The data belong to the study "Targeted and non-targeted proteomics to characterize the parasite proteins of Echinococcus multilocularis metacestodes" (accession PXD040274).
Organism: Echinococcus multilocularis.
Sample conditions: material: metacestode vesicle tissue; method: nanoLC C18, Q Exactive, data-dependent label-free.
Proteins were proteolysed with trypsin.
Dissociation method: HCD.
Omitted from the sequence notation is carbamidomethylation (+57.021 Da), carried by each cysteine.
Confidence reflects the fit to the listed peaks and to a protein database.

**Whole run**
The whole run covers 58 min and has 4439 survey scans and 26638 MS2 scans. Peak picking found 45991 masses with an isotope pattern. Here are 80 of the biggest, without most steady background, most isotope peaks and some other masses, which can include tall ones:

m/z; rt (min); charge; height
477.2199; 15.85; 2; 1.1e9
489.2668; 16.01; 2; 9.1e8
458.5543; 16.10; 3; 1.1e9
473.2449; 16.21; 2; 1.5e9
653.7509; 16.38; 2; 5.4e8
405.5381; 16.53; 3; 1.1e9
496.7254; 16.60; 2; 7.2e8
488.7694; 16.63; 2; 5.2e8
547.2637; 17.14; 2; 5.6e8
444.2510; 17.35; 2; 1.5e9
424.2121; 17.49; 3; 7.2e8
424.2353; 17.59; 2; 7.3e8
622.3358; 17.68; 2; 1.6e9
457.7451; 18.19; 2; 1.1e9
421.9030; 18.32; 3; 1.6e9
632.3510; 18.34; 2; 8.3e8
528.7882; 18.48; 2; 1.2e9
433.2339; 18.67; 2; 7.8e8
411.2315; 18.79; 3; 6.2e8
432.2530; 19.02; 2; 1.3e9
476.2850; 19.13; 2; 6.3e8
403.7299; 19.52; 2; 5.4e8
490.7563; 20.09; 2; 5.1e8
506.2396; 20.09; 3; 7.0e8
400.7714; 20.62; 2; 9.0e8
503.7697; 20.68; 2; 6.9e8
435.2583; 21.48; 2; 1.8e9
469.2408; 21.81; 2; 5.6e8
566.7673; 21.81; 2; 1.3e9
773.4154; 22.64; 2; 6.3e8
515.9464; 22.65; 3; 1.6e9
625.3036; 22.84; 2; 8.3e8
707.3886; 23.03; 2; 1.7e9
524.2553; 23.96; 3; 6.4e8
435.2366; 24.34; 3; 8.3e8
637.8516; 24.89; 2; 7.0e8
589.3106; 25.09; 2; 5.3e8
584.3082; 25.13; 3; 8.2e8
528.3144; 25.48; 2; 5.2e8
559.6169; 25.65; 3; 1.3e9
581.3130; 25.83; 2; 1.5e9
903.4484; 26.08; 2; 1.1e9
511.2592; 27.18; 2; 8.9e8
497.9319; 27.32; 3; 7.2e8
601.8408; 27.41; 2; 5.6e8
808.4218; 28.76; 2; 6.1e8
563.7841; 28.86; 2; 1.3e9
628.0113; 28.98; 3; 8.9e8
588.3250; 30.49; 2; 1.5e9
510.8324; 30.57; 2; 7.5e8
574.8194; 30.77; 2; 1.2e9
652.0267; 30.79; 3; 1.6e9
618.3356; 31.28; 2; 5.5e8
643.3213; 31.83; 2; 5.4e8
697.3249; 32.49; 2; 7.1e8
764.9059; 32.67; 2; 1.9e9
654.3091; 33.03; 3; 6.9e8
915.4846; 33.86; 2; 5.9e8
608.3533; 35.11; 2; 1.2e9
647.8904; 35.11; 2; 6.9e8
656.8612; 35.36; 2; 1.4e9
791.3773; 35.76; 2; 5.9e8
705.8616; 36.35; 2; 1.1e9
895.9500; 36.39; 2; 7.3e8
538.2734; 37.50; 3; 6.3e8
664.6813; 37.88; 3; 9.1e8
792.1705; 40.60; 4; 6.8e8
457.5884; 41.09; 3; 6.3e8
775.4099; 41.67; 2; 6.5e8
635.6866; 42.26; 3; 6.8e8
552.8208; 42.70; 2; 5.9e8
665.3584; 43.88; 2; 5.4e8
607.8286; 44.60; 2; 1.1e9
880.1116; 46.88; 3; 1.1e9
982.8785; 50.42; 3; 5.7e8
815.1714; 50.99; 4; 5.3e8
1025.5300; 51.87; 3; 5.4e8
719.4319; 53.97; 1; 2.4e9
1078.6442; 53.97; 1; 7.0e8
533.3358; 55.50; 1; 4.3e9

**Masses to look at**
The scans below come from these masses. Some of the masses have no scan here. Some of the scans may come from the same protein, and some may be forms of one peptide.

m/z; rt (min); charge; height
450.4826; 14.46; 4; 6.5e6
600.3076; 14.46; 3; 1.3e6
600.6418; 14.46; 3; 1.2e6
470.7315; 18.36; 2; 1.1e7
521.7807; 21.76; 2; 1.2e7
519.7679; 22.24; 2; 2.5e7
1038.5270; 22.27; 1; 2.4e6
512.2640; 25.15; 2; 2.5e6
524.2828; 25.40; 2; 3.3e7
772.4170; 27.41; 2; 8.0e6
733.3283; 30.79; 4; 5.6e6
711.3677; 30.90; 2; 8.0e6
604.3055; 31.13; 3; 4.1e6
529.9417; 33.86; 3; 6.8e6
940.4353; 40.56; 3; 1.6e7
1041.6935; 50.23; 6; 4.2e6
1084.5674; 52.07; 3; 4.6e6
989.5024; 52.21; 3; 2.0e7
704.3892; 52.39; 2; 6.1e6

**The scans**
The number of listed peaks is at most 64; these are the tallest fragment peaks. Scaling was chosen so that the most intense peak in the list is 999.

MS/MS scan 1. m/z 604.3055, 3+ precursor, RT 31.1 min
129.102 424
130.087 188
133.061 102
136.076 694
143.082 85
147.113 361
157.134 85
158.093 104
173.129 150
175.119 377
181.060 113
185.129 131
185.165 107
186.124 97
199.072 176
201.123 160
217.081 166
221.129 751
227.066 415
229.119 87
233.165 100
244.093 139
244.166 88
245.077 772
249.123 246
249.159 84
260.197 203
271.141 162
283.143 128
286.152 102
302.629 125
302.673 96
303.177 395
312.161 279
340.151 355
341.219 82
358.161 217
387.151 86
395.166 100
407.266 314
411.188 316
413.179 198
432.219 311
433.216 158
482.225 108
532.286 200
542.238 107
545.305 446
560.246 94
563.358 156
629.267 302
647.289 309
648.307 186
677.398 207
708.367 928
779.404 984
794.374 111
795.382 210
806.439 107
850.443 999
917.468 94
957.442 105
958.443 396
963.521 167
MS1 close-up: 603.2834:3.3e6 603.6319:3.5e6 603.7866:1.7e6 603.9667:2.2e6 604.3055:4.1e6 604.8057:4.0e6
Interpreted peaks: none
Top hit: no confident match
Some peaks fit a peptide that may have been co-isolated: EDIAAYIEQR (2+, m/z 604.30): y1 175.119, b2 245.077, y2 303.177, b3 358.161, y3 432.219, y4 545.305, y5 708.367, y6 779.404, y7 850.443, y8 963.521

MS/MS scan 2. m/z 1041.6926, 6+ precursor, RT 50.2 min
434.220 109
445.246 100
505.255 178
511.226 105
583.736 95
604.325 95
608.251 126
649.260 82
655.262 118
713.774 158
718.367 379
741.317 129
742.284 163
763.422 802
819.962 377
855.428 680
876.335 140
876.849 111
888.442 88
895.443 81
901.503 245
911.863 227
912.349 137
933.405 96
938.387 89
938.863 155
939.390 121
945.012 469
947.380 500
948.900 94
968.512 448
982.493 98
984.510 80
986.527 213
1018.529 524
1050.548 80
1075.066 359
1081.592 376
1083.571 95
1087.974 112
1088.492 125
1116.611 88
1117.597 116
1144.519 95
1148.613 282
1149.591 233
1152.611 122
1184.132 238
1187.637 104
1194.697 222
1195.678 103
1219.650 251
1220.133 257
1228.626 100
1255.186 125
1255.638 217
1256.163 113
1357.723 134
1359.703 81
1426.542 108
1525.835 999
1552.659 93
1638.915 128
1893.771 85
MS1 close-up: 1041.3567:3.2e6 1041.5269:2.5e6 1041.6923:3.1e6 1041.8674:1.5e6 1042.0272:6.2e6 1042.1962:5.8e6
Interpreted peaks: none
Top hit: unassigned

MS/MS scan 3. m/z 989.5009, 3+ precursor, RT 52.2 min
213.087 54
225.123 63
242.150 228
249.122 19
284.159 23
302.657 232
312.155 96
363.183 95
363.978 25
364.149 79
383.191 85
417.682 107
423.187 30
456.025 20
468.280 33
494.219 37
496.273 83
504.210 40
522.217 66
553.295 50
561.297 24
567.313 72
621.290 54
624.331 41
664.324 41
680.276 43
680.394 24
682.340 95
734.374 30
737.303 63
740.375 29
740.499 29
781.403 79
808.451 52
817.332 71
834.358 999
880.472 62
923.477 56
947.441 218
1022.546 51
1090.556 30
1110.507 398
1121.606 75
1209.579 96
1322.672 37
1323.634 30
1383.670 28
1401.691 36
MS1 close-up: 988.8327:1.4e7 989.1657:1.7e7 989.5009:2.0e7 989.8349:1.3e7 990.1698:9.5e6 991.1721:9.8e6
Interpreted peaks: y3 +GMR 363.183, y6 +GME 680.276, y7 +G 737.303, y8 +P 834.358, y8(2+) 417.682, y9 +L 947.441, y10 +Y 1110.507, y11 +V 1209.579, y12 +L 1322.672, b2 +IQ 242.150, b5 +PDV 553.295, b6 +A 624.331, b8 +LA 808.451, b9 +D 923.477, b10 +V 1022.546, b11 +V 1121.606, y8-NH3 817.332, b2-NH3 225.123, int PD 213.087, int TF 249.122, int PDV 312.155, int TFD 364.149, int PDVA 383.191, int PDVAL 496.273, int PDVALA 567.313
Top hit: IQPDVALADVVGTTFDLVYLPGGMEGMR at M+2
Confidence: 99%
Protein: Protein DJ 1 (EmuJ_000135900, A0A087VZH9)

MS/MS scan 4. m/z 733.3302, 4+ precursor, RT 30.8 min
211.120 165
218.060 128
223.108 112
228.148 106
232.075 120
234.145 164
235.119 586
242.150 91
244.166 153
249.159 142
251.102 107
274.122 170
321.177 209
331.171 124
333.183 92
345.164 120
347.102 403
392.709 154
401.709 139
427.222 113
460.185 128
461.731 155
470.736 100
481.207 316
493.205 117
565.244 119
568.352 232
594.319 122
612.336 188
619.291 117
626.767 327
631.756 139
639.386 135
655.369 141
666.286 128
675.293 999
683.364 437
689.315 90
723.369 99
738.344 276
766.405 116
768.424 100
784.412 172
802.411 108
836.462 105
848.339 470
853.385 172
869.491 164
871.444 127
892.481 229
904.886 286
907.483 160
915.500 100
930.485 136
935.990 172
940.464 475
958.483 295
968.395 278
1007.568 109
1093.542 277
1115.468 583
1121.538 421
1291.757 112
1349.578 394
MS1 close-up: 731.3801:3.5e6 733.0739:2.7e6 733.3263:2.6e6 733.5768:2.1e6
Interpreted peaks: y2 +SK 234.145, y3 +S 321.177, y4 +C 481.207, y7 +GTV 738.344, y9 +DD 968.395, y10 +F 1115.468, y11(2+) +H 626.767, y12 +P 1349.578, y12(2+) 675.293, y15(2+) +CAD 848.339, y16(2+) +I 904.886, b2 +AR 228.148, b6 683.364, b7 +T 784.412, b7(2+) 392.709, b8 +S 871.444, b9 +S 958.483, b10 +Y 1121.538, y12-H2O(2+) 666.286, b2-NH3 211.120, b5-H2O 594.319, b6-H2O(2+) 333.183, b7-H2O 766.405, b8-H2O(2+) 427.222, b9-H2O 940.464, b9-H2O(2+) 470.736, b12-NH3(2+) 689.315, a6 655.369, a9 930.485, a10 1093.542, int SY-CO 223.108, int CA 232.075, int PH 235.119, int SY 251.102, int IC 274.122, int CAD 347.102, int ICAD 460.185
Top hit: ARPWTATSSYICADPHFDDGTVCSSK at M+1
Confidence: 99%
Protein: Expressed conserved protein (EmuJ_000858600, A0A068YFK9)

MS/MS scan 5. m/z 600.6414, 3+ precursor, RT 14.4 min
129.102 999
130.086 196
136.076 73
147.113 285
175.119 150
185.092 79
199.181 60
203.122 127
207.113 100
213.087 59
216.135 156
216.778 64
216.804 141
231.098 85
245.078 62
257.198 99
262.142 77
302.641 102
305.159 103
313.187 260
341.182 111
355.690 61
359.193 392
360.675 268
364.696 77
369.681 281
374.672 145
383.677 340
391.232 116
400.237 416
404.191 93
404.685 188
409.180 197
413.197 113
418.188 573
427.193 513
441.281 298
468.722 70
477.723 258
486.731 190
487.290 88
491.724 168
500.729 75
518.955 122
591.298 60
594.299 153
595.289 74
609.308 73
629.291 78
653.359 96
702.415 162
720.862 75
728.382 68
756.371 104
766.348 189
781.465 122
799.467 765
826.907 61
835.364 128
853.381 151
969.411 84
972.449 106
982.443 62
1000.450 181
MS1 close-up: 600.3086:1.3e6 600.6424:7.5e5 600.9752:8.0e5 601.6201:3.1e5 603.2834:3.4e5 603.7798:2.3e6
Interpreted peaks: y1 +K 147.113, y2 +D 262.142, y3 +P 359.193, y4 +K 487.290, y6 +SK 702.415, y7 +P 799.467, y7(2+) 400.237, y12(2+) 728.382, y13(3+) +V 518.955, b2 +ED 245.078, b5 +VRE 629.291, b6 +H 766.348, b6(2+) 383.677, b7 +S 853.381, b7(2+) 427.193, b8 +F 1000.450, b8(2+) 500.729, b12(2+) 720.862, b14(2+) +PD 826.907, y1-H2O 129.102, y1-NH3 130.086, y3-H2O 341.182, y7-H2O 781.465, y7-H2O(2+) 391.232, b6-H2O(2+) 374.672, b7-H2O 835.364, b7-H2O(2+) 418.188, b8-H2O 982.443, b8-H2O(2+) 491.724, a8 972.449, precursor-H2O(3+) 594.299, int PS 185.092, int PD 213.087, int SK 216.135, int KK 257.198, int PSK 313.187, int PSKK 441.281, int PSKKPD 653.359
Top hit: EDVREHSFPSKKPDK at M+1
Confidence: 99%
Protein: Expressed conserved protein (EmuJ_000858600, A0A068YFK9)

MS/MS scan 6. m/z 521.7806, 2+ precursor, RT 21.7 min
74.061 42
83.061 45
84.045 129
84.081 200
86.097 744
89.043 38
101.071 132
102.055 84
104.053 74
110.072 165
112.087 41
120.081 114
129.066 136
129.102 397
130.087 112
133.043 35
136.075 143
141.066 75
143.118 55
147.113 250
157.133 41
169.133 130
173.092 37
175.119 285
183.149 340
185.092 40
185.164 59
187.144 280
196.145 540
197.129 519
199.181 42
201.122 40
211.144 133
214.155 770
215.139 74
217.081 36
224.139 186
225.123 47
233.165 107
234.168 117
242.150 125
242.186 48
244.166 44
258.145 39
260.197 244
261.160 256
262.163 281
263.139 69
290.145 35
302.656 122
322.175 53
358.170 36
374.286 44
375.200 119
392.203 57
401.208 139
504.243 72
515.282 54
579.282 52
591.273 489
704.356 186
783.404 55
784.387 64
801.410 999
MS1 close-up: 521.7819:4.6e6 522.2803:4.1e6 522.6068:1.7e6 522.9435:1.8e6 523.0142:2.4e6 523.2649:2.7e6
Interpreted peaks: y1 +R 175.119, y3 +AE 375.200, y4 +E 504.243, y5 +S 591.273, y6 +L 704.356, y7 +P 801.410, y7(2+) 401.208, b2 +QL 242.150, y3-NH3 358.170, y7-H2O 783.404, y7-NH3 784.387, y7-H2O(2+) 392.203, b2-H2O 224.139, b2-NH3 225.123, b3-NH3 322.175, a1 101.071, a2 214.155, int LP-CO 183.149, int LS 201.122, int LP 211.144, int SE 217.081, Imm-E-H2O 84.045, Imm-L/I 86.097, Imm-E 102.055, Imm-R-NH3 112.087
Top hit: QLPLSEAER
Confidence: 99%
Protein: Expressed conserved protein (EmuJ_000858600, A0A068YFK9)

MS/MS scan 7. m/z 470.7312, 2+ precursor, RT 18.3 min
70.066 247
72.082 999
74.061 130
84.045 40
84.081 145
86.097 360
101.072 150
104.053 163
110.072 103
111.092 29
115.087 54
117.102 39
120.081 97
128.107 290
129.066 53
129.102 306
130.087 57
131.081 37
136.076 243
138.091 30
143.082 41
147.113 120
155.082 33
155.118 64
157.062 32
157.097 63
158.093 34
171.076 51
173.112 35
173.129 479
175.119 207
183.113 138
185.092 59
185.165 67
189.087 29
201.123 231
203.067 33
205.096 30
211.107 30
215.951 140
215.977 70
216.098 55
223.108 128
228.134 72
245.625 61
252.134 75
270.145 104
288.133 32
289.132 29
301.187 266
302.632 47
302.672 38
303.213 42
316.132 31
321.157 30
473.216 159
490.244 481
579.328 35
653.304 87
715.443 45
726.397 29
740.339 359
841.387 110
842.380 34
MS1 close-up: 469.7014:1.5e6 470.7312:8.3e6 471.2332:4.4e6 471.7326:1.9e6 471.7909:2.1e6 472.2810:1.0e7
Interpreted peaks: y1 +R 175.119, y4 +PSM 490.244, y4(2+) 245.625, y5 +Y 653.304, y6 +S 740.339, y7 +T 841.387, b2 +VT 201.123, y1-NH3 158.093, y2-NH3 289.132, y4-NH3 473.216, b2-H2O 183.113, b3-H2O 270.145, a2 173.129, int PS-CO 157.097, int TS-H2O 171.076, int PS 185.092, int TS 189.087, int PSM 316.132, Imm-P 70.066, Imm-V 72.082, Imm-T 74.061, Imm-M 104.053, Imm-Y 136.076
Top hit: VTSYPSMR
Confidence: 99%
Protein: Protein DJ 1 (EmuJ_000135900, A0A087VZH9)

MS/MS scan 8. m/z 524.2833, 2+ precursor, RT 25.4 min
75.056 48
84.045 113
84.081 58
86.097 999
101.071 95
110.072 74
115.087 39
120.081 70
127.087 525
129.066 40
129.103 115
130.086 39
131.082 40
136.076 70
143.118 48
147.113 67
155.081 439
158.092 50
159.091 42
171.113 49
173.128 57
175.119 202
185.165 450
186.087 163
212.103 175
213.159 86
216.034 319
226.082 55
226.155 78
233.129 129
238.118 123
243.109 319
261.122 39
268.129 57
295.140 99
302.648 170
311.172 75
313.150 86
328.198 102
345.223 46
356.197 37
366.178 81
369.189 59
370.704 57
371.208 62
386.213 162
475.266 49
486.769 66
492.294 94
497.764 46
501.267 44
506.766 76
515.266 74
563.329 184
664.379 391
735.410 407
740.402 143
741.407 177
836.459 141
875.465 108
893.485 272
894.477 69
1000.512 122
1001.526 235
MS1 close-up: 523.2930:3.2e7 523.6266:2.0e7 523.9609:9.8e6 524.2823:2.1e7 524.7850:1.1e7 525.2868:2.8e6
Interpreted peaks: y1 +R 175.119, y3 +GL 345.223, y4 +F 492.294, y5 +A 563.329, y6 +T 664.379, y7 +A 735.410, y8 +T 836.459, y9 +G 893.485, b2 +GP 155.081, b3 +G 212.103, b4 +T 313.150, y1-NH3 158.092, y3-NH3 328.198, y4-NH3 475.266, y9-H2O 875.465, y10-H2O(2+) 486.769, b4-H2O 295.140, b5-H2O 366.178, a2 127.087, int GL-CO 143.118, int GL 171.113, Imm-L/I 86.097, Imm-F 120.081
Top hit: GPGTATAFGLR
Confidence: 99%
Protein: Protein DJ 1 (EmuJ_000135900, A0A087VZH9)

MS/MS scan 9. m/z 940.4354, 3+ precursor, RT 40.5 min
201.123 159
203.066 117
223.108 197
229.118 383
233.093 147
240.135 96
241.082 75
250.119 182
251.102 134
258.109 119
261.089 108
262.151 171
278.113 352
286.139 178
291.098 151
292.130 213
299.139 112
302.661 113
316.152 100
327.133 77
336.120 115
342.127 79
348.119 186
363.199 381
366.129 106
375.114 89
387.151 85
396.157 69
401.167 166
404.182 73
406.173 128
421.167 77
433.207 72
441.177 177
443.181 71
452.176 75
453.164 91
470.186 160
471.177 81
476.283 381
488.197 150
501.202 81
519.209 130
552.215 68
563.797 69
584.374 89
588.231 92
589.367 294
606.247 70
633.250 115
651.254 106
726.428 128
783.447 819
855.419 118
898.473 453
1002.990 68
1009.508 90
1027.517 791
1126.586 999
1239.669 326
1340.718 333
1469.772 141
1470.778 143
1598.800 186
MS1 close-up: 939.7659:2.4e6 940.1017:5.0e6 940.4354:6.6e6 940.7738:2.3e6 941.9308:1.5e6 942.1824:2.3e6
Interpreted peaks: y2 +SR 262.151, y3 +T 363.199, y4 +L 476.283, y5 +L 589.367, y6 +H 726.428, y7 +G 783.447, y8 +D 898.473, y9 +E 1027.517, y10 +V 1126.586, y10(2+) 563.797, y11 +I 1239.669, y12 +T 1340.718, y13 +E 1469.772, y14 +E 1598.800, b3 +GDL 286.139, b4 +D 401.167, b5 +S 488.197, y9-H2O 1009.508, y15-NH3(2+) 855.419, b5-H2O 470.186, b6-H2O 633.250, int DL-CO 201.123, int DS 203.066, int SY-CO 223.108, int DL 229.118, int SY-H2O 233.093, int YN-CO 250.119, int SY 251.102, int QE 258.109, int YN 278.113, int YQ 292.130, int YY-CO 299.139, int LDS 316.152, int YY 327.133, int DSY-H2O 348.119, int DSY 366.129, int QEE 387.151, int NYQ 406.173, int YYN 441.177, y13 isotope 1470.778
Top hit: GDLDSYYNYQEETIVEDGHLLTSR at M+2
Confidence: 90%
Runners-up: GDLDSYYN(+0.98)YQEETIVEDGHLLTSR at M+1, 5%
The extra dalton could be deamidation or an isotope peak.
Protein: Protein DJ 1 (EmuJ_000135900, A0A087VZH9)

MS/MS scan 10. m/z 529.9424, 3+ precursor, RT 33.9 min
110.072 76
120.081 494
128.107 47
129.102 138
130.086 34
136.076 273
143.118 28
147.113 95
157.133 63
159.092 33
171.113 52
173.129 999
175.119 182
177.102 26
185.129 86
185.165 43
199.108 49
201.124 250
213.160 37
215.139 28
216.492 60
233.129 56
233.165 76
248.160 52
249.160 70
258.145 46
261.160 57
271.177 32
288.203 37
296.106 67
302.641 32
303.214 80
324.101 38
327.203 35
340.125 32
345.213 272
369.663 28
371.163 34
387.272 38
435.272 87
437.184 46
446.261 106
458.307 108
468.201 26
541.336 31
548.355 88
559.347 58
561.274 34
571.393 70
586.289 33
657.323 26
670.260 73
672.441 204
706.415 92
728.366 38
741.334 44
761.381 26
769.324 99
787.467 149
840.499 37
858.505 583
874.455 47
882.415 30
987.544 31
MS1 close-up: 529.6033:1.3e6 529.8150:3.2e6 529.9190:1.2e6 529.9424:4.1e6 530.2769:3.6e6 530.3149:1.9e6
Interpreted peaks: y1 +K 147.113, y2 +T 248.160, y3 +P 345.213, y4 +T 446.261, y5 +L 559.347, y6 +F 706.415, b4 468.201, b6 +SD 670.260, b7 +V 769.324, b8 +L 882.415, y1-H2O 129.102, y1-NH3 130.086, y3-H2O 327.203, y5-H2O 541.336, a7 741.334, int HSD 340.125, Imm-H 110.072, Imm-F 120.081, Imm-W 159.092
Top hit: GSWHSDVLFLTPTK
Confidence: 99%
Protein: Expressed conserved protein (EmuJ_000858600, A0A068YFK9)
Another precursor seems to contribute: SIADTLAVIR (2+, m/z 529.81): y1 175.119, b2 201.124, y2 288.203, y3 387.272, y4 458.307, y5 571.393, y6 672.441, y7 787.467, y8 858.505

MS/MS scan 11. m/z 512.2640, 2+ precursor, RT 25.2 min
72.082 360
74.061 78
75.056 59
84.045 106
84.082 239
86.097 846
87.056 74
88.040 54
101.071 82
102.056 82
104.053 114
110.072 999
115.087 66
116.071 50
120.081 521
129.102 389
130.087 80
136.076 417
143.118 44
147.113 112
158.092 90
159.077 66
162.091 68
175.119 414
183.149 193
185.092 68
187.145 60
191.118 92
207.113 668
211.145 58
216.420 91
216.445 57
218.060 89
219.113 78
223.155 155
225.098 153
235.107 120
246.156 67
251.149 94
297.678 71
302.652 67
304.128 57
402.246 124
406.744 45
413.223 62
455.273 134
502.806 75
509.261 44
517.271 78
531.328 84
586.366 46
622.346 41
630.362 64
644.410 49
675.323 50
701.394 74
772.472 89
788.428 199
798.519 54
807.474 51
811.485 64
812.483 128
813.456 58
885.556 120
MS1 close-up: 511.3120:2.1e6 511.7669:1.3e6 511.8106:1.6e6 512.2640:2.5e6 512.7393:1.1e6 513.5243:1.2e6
Interpreted peaks: y1 +R 175.119, y3 +VQ 402.246, y4 +D 517.271, y5 +L 630.362, y6 +A 701.394, y7 +S 788.428, b2 +SF 235.107, y1-NH3 158.092, b3-H2O 304.128, a2 207.113, Imm-V 72.082, Imm-Q-NH3 84.045, Imm-L/I 86.097, Imm-D 88.040, Imm-Q 101.071, Imm-F 120.081
Top hit: SFSALDVQR at M+1
Confidence: 90%
Protein: Programmed cell death protein (EmuJ_000025200, A0A087VWY5)

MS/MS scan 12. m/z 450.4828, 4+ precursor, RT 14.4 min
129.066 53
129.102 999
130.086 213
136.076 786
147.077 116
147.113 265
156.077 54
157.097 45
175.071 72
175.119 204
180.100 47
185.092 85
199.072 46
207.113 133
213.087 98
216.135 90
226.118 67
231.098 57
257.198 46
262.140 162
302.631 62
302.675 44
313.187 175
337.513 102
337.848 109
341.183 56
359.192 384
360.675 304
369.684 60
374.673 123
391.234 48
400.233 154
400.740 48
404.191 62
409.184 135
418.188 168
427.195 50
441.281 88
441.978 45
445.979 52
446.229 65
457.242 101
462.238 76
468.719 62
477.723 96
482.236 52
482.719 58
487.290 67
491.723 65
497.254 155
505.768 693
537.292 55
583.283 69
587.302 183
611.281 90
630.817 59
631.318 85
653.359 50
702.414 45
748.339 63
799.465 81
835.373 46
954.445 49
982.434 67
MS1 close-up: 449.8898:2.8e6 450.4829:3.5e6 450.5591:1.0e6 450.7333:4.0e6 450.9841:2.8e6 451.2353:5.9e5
Interpreted peaks: y1 +K 147.113, y2 +D 262.140, y3 +P 359.192, y3(2+) 180.100, y4 +K 487.290, y6 +SK 702.414, y7 +P 799.465, y7(2+) 400.233, b7(2+) 427.195, y1-H2O 129.102, y1-NH3 130.086, y3-H2O 341.183, y7-H2O(2+) 391.234, b4-H2O 482.236, b5-H2O 611.281, b6-H2O 748.339, b6-H2O(2+) 374.673, b7-H2O 835.373, b7-H2O(2+) 418.188, b8-H2O 982.434, b8-H2O(2+) 491.723, precursor-H2O(4+) 445.979, precursor-NH3(4+) 446.229, int PSK 313.187, int PSKK 441.281, int PSKKPD 653.359
Top hit: EDVREHSFPSKKPDK
Confidence: 99%
Protein: Expressed conserved protein (EmuJ_000858600, A0A068YFK9)

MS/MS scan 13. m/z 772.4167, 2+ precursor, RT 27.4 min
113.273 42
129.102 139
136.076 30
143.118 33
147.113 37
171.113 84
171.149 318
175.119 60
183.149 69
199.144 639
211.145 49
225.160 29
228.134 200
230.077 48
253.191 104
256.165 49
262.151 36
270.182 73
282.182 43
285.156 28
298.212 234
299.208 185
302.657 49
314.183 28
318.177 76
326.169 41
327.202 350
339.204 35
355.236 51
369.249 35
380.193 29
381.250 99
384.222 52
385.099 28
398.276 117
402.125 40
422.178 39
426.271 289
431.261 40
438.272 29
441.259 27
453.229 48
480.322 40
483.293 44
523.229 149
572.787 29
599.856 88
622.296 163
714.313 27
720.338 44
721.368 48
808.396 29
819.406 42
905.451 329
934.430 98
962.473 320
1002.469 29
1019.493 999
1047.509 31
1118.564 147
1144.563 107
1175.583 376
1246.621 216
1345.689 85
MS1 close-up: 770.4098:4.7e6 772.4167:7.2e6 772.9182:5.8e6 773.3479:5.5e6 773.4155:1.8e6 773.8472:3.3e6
Interpreted peaks: y1 +R 175.119, y2 +S 262.151, y3 +C 422.178, y4 +T 523.229, y5 +V 622.296, y6 +V 721.368, y7 +S 808.396, y8 +P 905.451, y8(2+) 453.229, y9 +G 962.473, y10 +G 1019.493, y11 +V 1118.564, y12 +G 1175.583, y13 +A 1246.621, y14 +V 1345.689, b2 +VV 199.144, b3 +V 298.212, b4 +A 369.249, b5 +G 426.271, y10-NH3 1002.469, a2 171.149, a5 398.276, int VA-CO 143.118, int VA 171.113, int VAG 228.134, int VVA 270.182, int AGVG 285.156, int VVAG 327.202
Top hit: VVVAGVGGPSVVTCSR
Confidence: 99%
Protein: Protein DJ 1 (EmuJ_000135900, A0A087VZH9)
Another precursor seems to contribute: GDNDPIDVCEIGNK (2+, m/z 773.35): y1 147.113, y3 318.177, b4 402.125, y4 431.261, y6 720.338, y7 819.406, y8 934.430, y9 1047.509, y10 1144.563

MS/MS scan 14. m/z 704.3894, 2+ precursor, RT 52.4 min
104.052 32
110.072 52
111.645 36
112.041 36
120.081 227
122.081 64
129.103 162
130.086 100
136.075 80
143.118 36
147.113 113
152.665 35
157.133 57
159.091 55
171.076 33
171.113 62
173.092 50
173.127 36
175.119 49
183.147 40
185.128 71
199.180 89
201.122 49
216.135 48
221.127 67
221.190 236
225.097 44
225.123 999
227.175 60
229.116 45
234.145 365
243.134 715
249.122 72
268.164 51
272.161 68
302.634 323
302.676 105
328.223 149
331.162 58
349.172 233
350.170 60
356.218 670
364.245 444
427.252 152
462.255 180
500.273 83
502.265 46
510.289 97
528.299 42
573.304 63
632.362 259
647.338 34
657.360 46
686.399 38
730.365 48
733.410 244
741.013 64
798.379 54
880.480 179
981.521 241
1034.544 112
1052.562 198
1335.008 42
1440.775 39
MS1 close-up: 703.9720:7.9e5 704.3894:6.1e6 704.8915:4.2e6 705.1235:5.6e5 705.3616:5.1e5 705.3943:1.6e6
Interpreted peaks: y1 +K 147.113, y2 +S 234.145, y3 +D 349.172, y4 +L 462.255, y6 +GL 632.362, y7 +T 733.410, y8 +F 880.480, y9 +T 981.521, y10 +A 1052.562, b2 +(+42.01)-SL 243.134, b3 +L 356.218, b4 +A 427.252, b5 +T 528.299, y1-H2O 129.103, y1-NH3 130.086, y2-H2O 216.135, y3-H2O 331.162, y10-H2O 1034.544, b2-H2O 225.123, b5-H2O 510.289, b6-H2O 657.360, a3 328.223, int GL-CO 143.118, int LA-CO 157.133, int GL 171.113, int AT 173.092, int LA 185.128, int LL-CO 199.180, int LD-CO 201.122, int TF-CO 221.127, int LL 227.175, int LD 229.116, int TF 249.122, int TGL 272.161, int TFT 350.170, Imm-F 120.081
Top hit: (+42.01)-SLLATFTGLLDSK
Confidence: 99%
Protein: Nucleoporin p58:p45 (EmuJ_000747600, A0A068Y9H9)

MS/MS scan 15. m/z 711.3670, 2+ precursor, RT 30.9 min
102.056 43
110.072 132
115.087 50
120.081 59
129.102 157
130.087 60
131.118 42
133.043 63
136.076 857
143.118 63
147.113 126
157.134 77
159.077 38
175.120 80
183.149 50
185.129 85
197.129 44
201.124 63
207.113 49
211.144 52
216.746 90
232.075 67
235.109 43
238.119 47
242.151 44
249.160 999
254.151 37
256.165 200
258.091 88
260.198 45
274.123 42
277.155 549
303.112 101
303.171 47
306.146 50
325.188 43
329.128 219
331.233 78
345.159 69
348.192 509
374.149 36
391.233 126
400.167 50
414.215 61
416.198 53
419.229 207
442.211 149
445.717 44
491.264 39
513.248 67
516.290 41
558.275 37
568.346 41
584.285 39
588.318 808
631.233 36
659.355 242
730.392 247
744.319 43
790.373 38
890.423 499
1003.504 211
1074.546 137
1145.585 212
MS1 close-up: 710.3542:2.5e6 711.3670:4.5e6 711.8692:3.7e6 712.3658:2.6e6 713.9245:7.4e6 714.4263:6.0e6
Interpreted peaks: y1 +K 147.113, y2 +L 260.198, y3 +A 331.233, y4 +C 491.264, y5 +P 588.318, y6 +A 659.355, y7 +A 730.392, y8 +C 890.423, y8(2+) 445.717, y9 +I 1003.504, y10 +A 1074.546, y11 +A 1145.585, b2 +YI 277.155, b3 +A 348.192, b4 +A 419.229, y1-H2O 129.102, y1-NH3 130.087, a2 249.160, a4 391.233, int IA-CO 157.134, int IA 185.129, int CA 232.075, int IAA 256.165, int PC 258.091, int IC 274.123, int CAA 303.112, int APC 329.128, int AIC 345.159, int CAAP 400.167, int AAIC 416.198, int PCAL 442.211, Imm-C(cam) 133.043, Imm-Y 136.076
Top hit: YIAAICAAPCALK
Confidence: 99%
Protein: Protein DJ 1 (EmuJ_000135900, A0A087VZH9)

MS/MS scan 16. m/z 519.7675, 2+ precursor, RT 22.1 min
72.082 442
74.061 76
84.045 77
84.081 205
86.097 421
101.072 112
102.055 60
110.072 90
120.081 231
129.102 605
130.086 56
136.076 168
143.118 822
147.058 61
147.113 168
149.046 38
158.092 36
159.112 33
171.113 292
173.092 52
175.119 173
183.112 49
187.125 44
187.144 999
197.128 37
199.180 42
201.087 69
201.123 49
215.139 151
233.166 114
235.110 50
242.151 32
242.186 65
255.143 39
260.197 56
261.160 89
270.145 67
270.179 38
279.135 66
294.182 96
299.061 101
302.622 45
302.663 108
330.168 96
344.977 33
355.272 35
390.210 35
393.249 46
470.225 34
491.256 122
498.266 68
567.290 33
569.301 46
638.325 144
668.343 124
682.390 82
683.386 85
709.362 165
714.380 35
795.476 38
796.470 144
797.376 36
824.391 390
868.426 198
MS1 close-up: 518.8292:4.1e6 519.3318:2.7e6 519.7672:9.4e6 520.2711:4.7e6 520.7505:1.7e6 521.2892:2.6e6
Interpreted peaks: y1 +R 175.119, y3 +SQ 390.210, y4 +T 491.256, y5 +F 638.325, y6 +A 709.362, y7 +D 824.391, b2 +TL 215.139, b3 +D 330.168, y1-NH3 158.092, b2-H2O 197.128, a1 74.061, a2 187.144, Imm-Q-NH3 84.045, Imm-L/I 86.097, Imm-Q 101.072, Imm-F 120.081
Top hit: TLDAFTSQR
Confidence: 90%
Protein: Expressed conserved protein (EmuJ_000858600, A0A068YFK9)
Another precursor seems to contribute: IKIIAPPER (2+, m/z 518.83): b2 242.186, b3 355.272, y4 498.266, y5 569.301, y6 682.390, y7 795.476

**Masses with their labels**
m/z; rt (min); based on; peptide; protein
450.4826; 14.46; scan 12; EDVREHSFPSKKPDK; Expressed conserved protein (A0A068YFK9)
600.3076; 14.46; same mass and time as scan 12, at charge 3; EDVREHSFPSKKPDK; Expressed conserved protein (A0A068YFK9)
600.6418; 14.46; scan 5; EDVREHSFPSKKPDK at M+1; Expressed conserved protein (A0A068YFK9)
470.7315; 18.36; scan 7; VTSYPSMR; Protein DJ 1 (A0A087VZH9)
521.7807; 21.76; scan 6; QLPLSEAER; Expressed conserved protein (A0A068YFK9)
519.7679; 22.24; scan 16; TLDAFTSQR; Expressed conserved protein (A0A068YFK9)
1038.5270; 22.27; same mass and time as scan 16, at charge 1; TLDAFTSQR; Expressed conserved protein (A0A068YFK9)
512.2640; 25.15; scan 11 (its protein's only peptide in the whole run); SFSALDVQR at M+1; Programmed cell death protein (A0A087VWY5) (rests on one peptide)
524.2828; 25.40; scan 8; GPGTATAFGLR; Protein DJ 1 (A0A087VZH9)
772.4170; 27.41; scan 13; VVVAGVGGPSVVTCSR; Protein DJ 1 (A0A087VZH9)
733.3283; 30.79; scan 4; ARPWTATSSYICADPHFDDGTVCSSK at M+1; Expressed conserved protein (A0A068YFK9)
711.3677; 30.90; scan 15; YIAAICAAPCALK; Protein DJ 1 (A0A087VZH9)
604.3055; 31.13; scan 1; not assigned; -
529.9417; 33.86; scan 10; GSWHSDVLFLTPTK; Expressed conserved protein (A0A068YFK9)
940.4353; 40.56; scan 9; GDLDSYYNYQEETIVEDGHLLTSR at M+2; Protein DJ 1 (A0A087VZH9)
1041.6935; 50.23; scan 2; not assigned; -
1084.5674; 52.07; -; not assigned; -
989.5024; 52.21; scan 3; IQPDVALADVVGTTFDLVYLPGGMEGMR at M+2; Protein DJ 1 (A0A087VZH9)
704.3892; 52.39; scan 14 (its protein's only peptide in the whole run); (+42.01)-SLLATFTGLLDSK; Nucleoporin p58:p45 (A0A068Y9H9) (rests on one peptide)

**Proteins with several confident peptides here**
- Scans 3, 7, 8, 9, 13 and 15: 6 peptides of Protein DJ 1 (EmuJ_000135900, A0A087VZH9). These scans cover residues 32-47, 51-78, 99-111 and 121-163 of its 184 residues.
- Scans 4, 5, 6, 10, 12 and 16: 5 peptides of Expressed conserved protein (EmuJ_000858600, A0A068YFK9). These scans cover residues 51-65, 209-243, 369-377 and 380-393 of its 465 residues.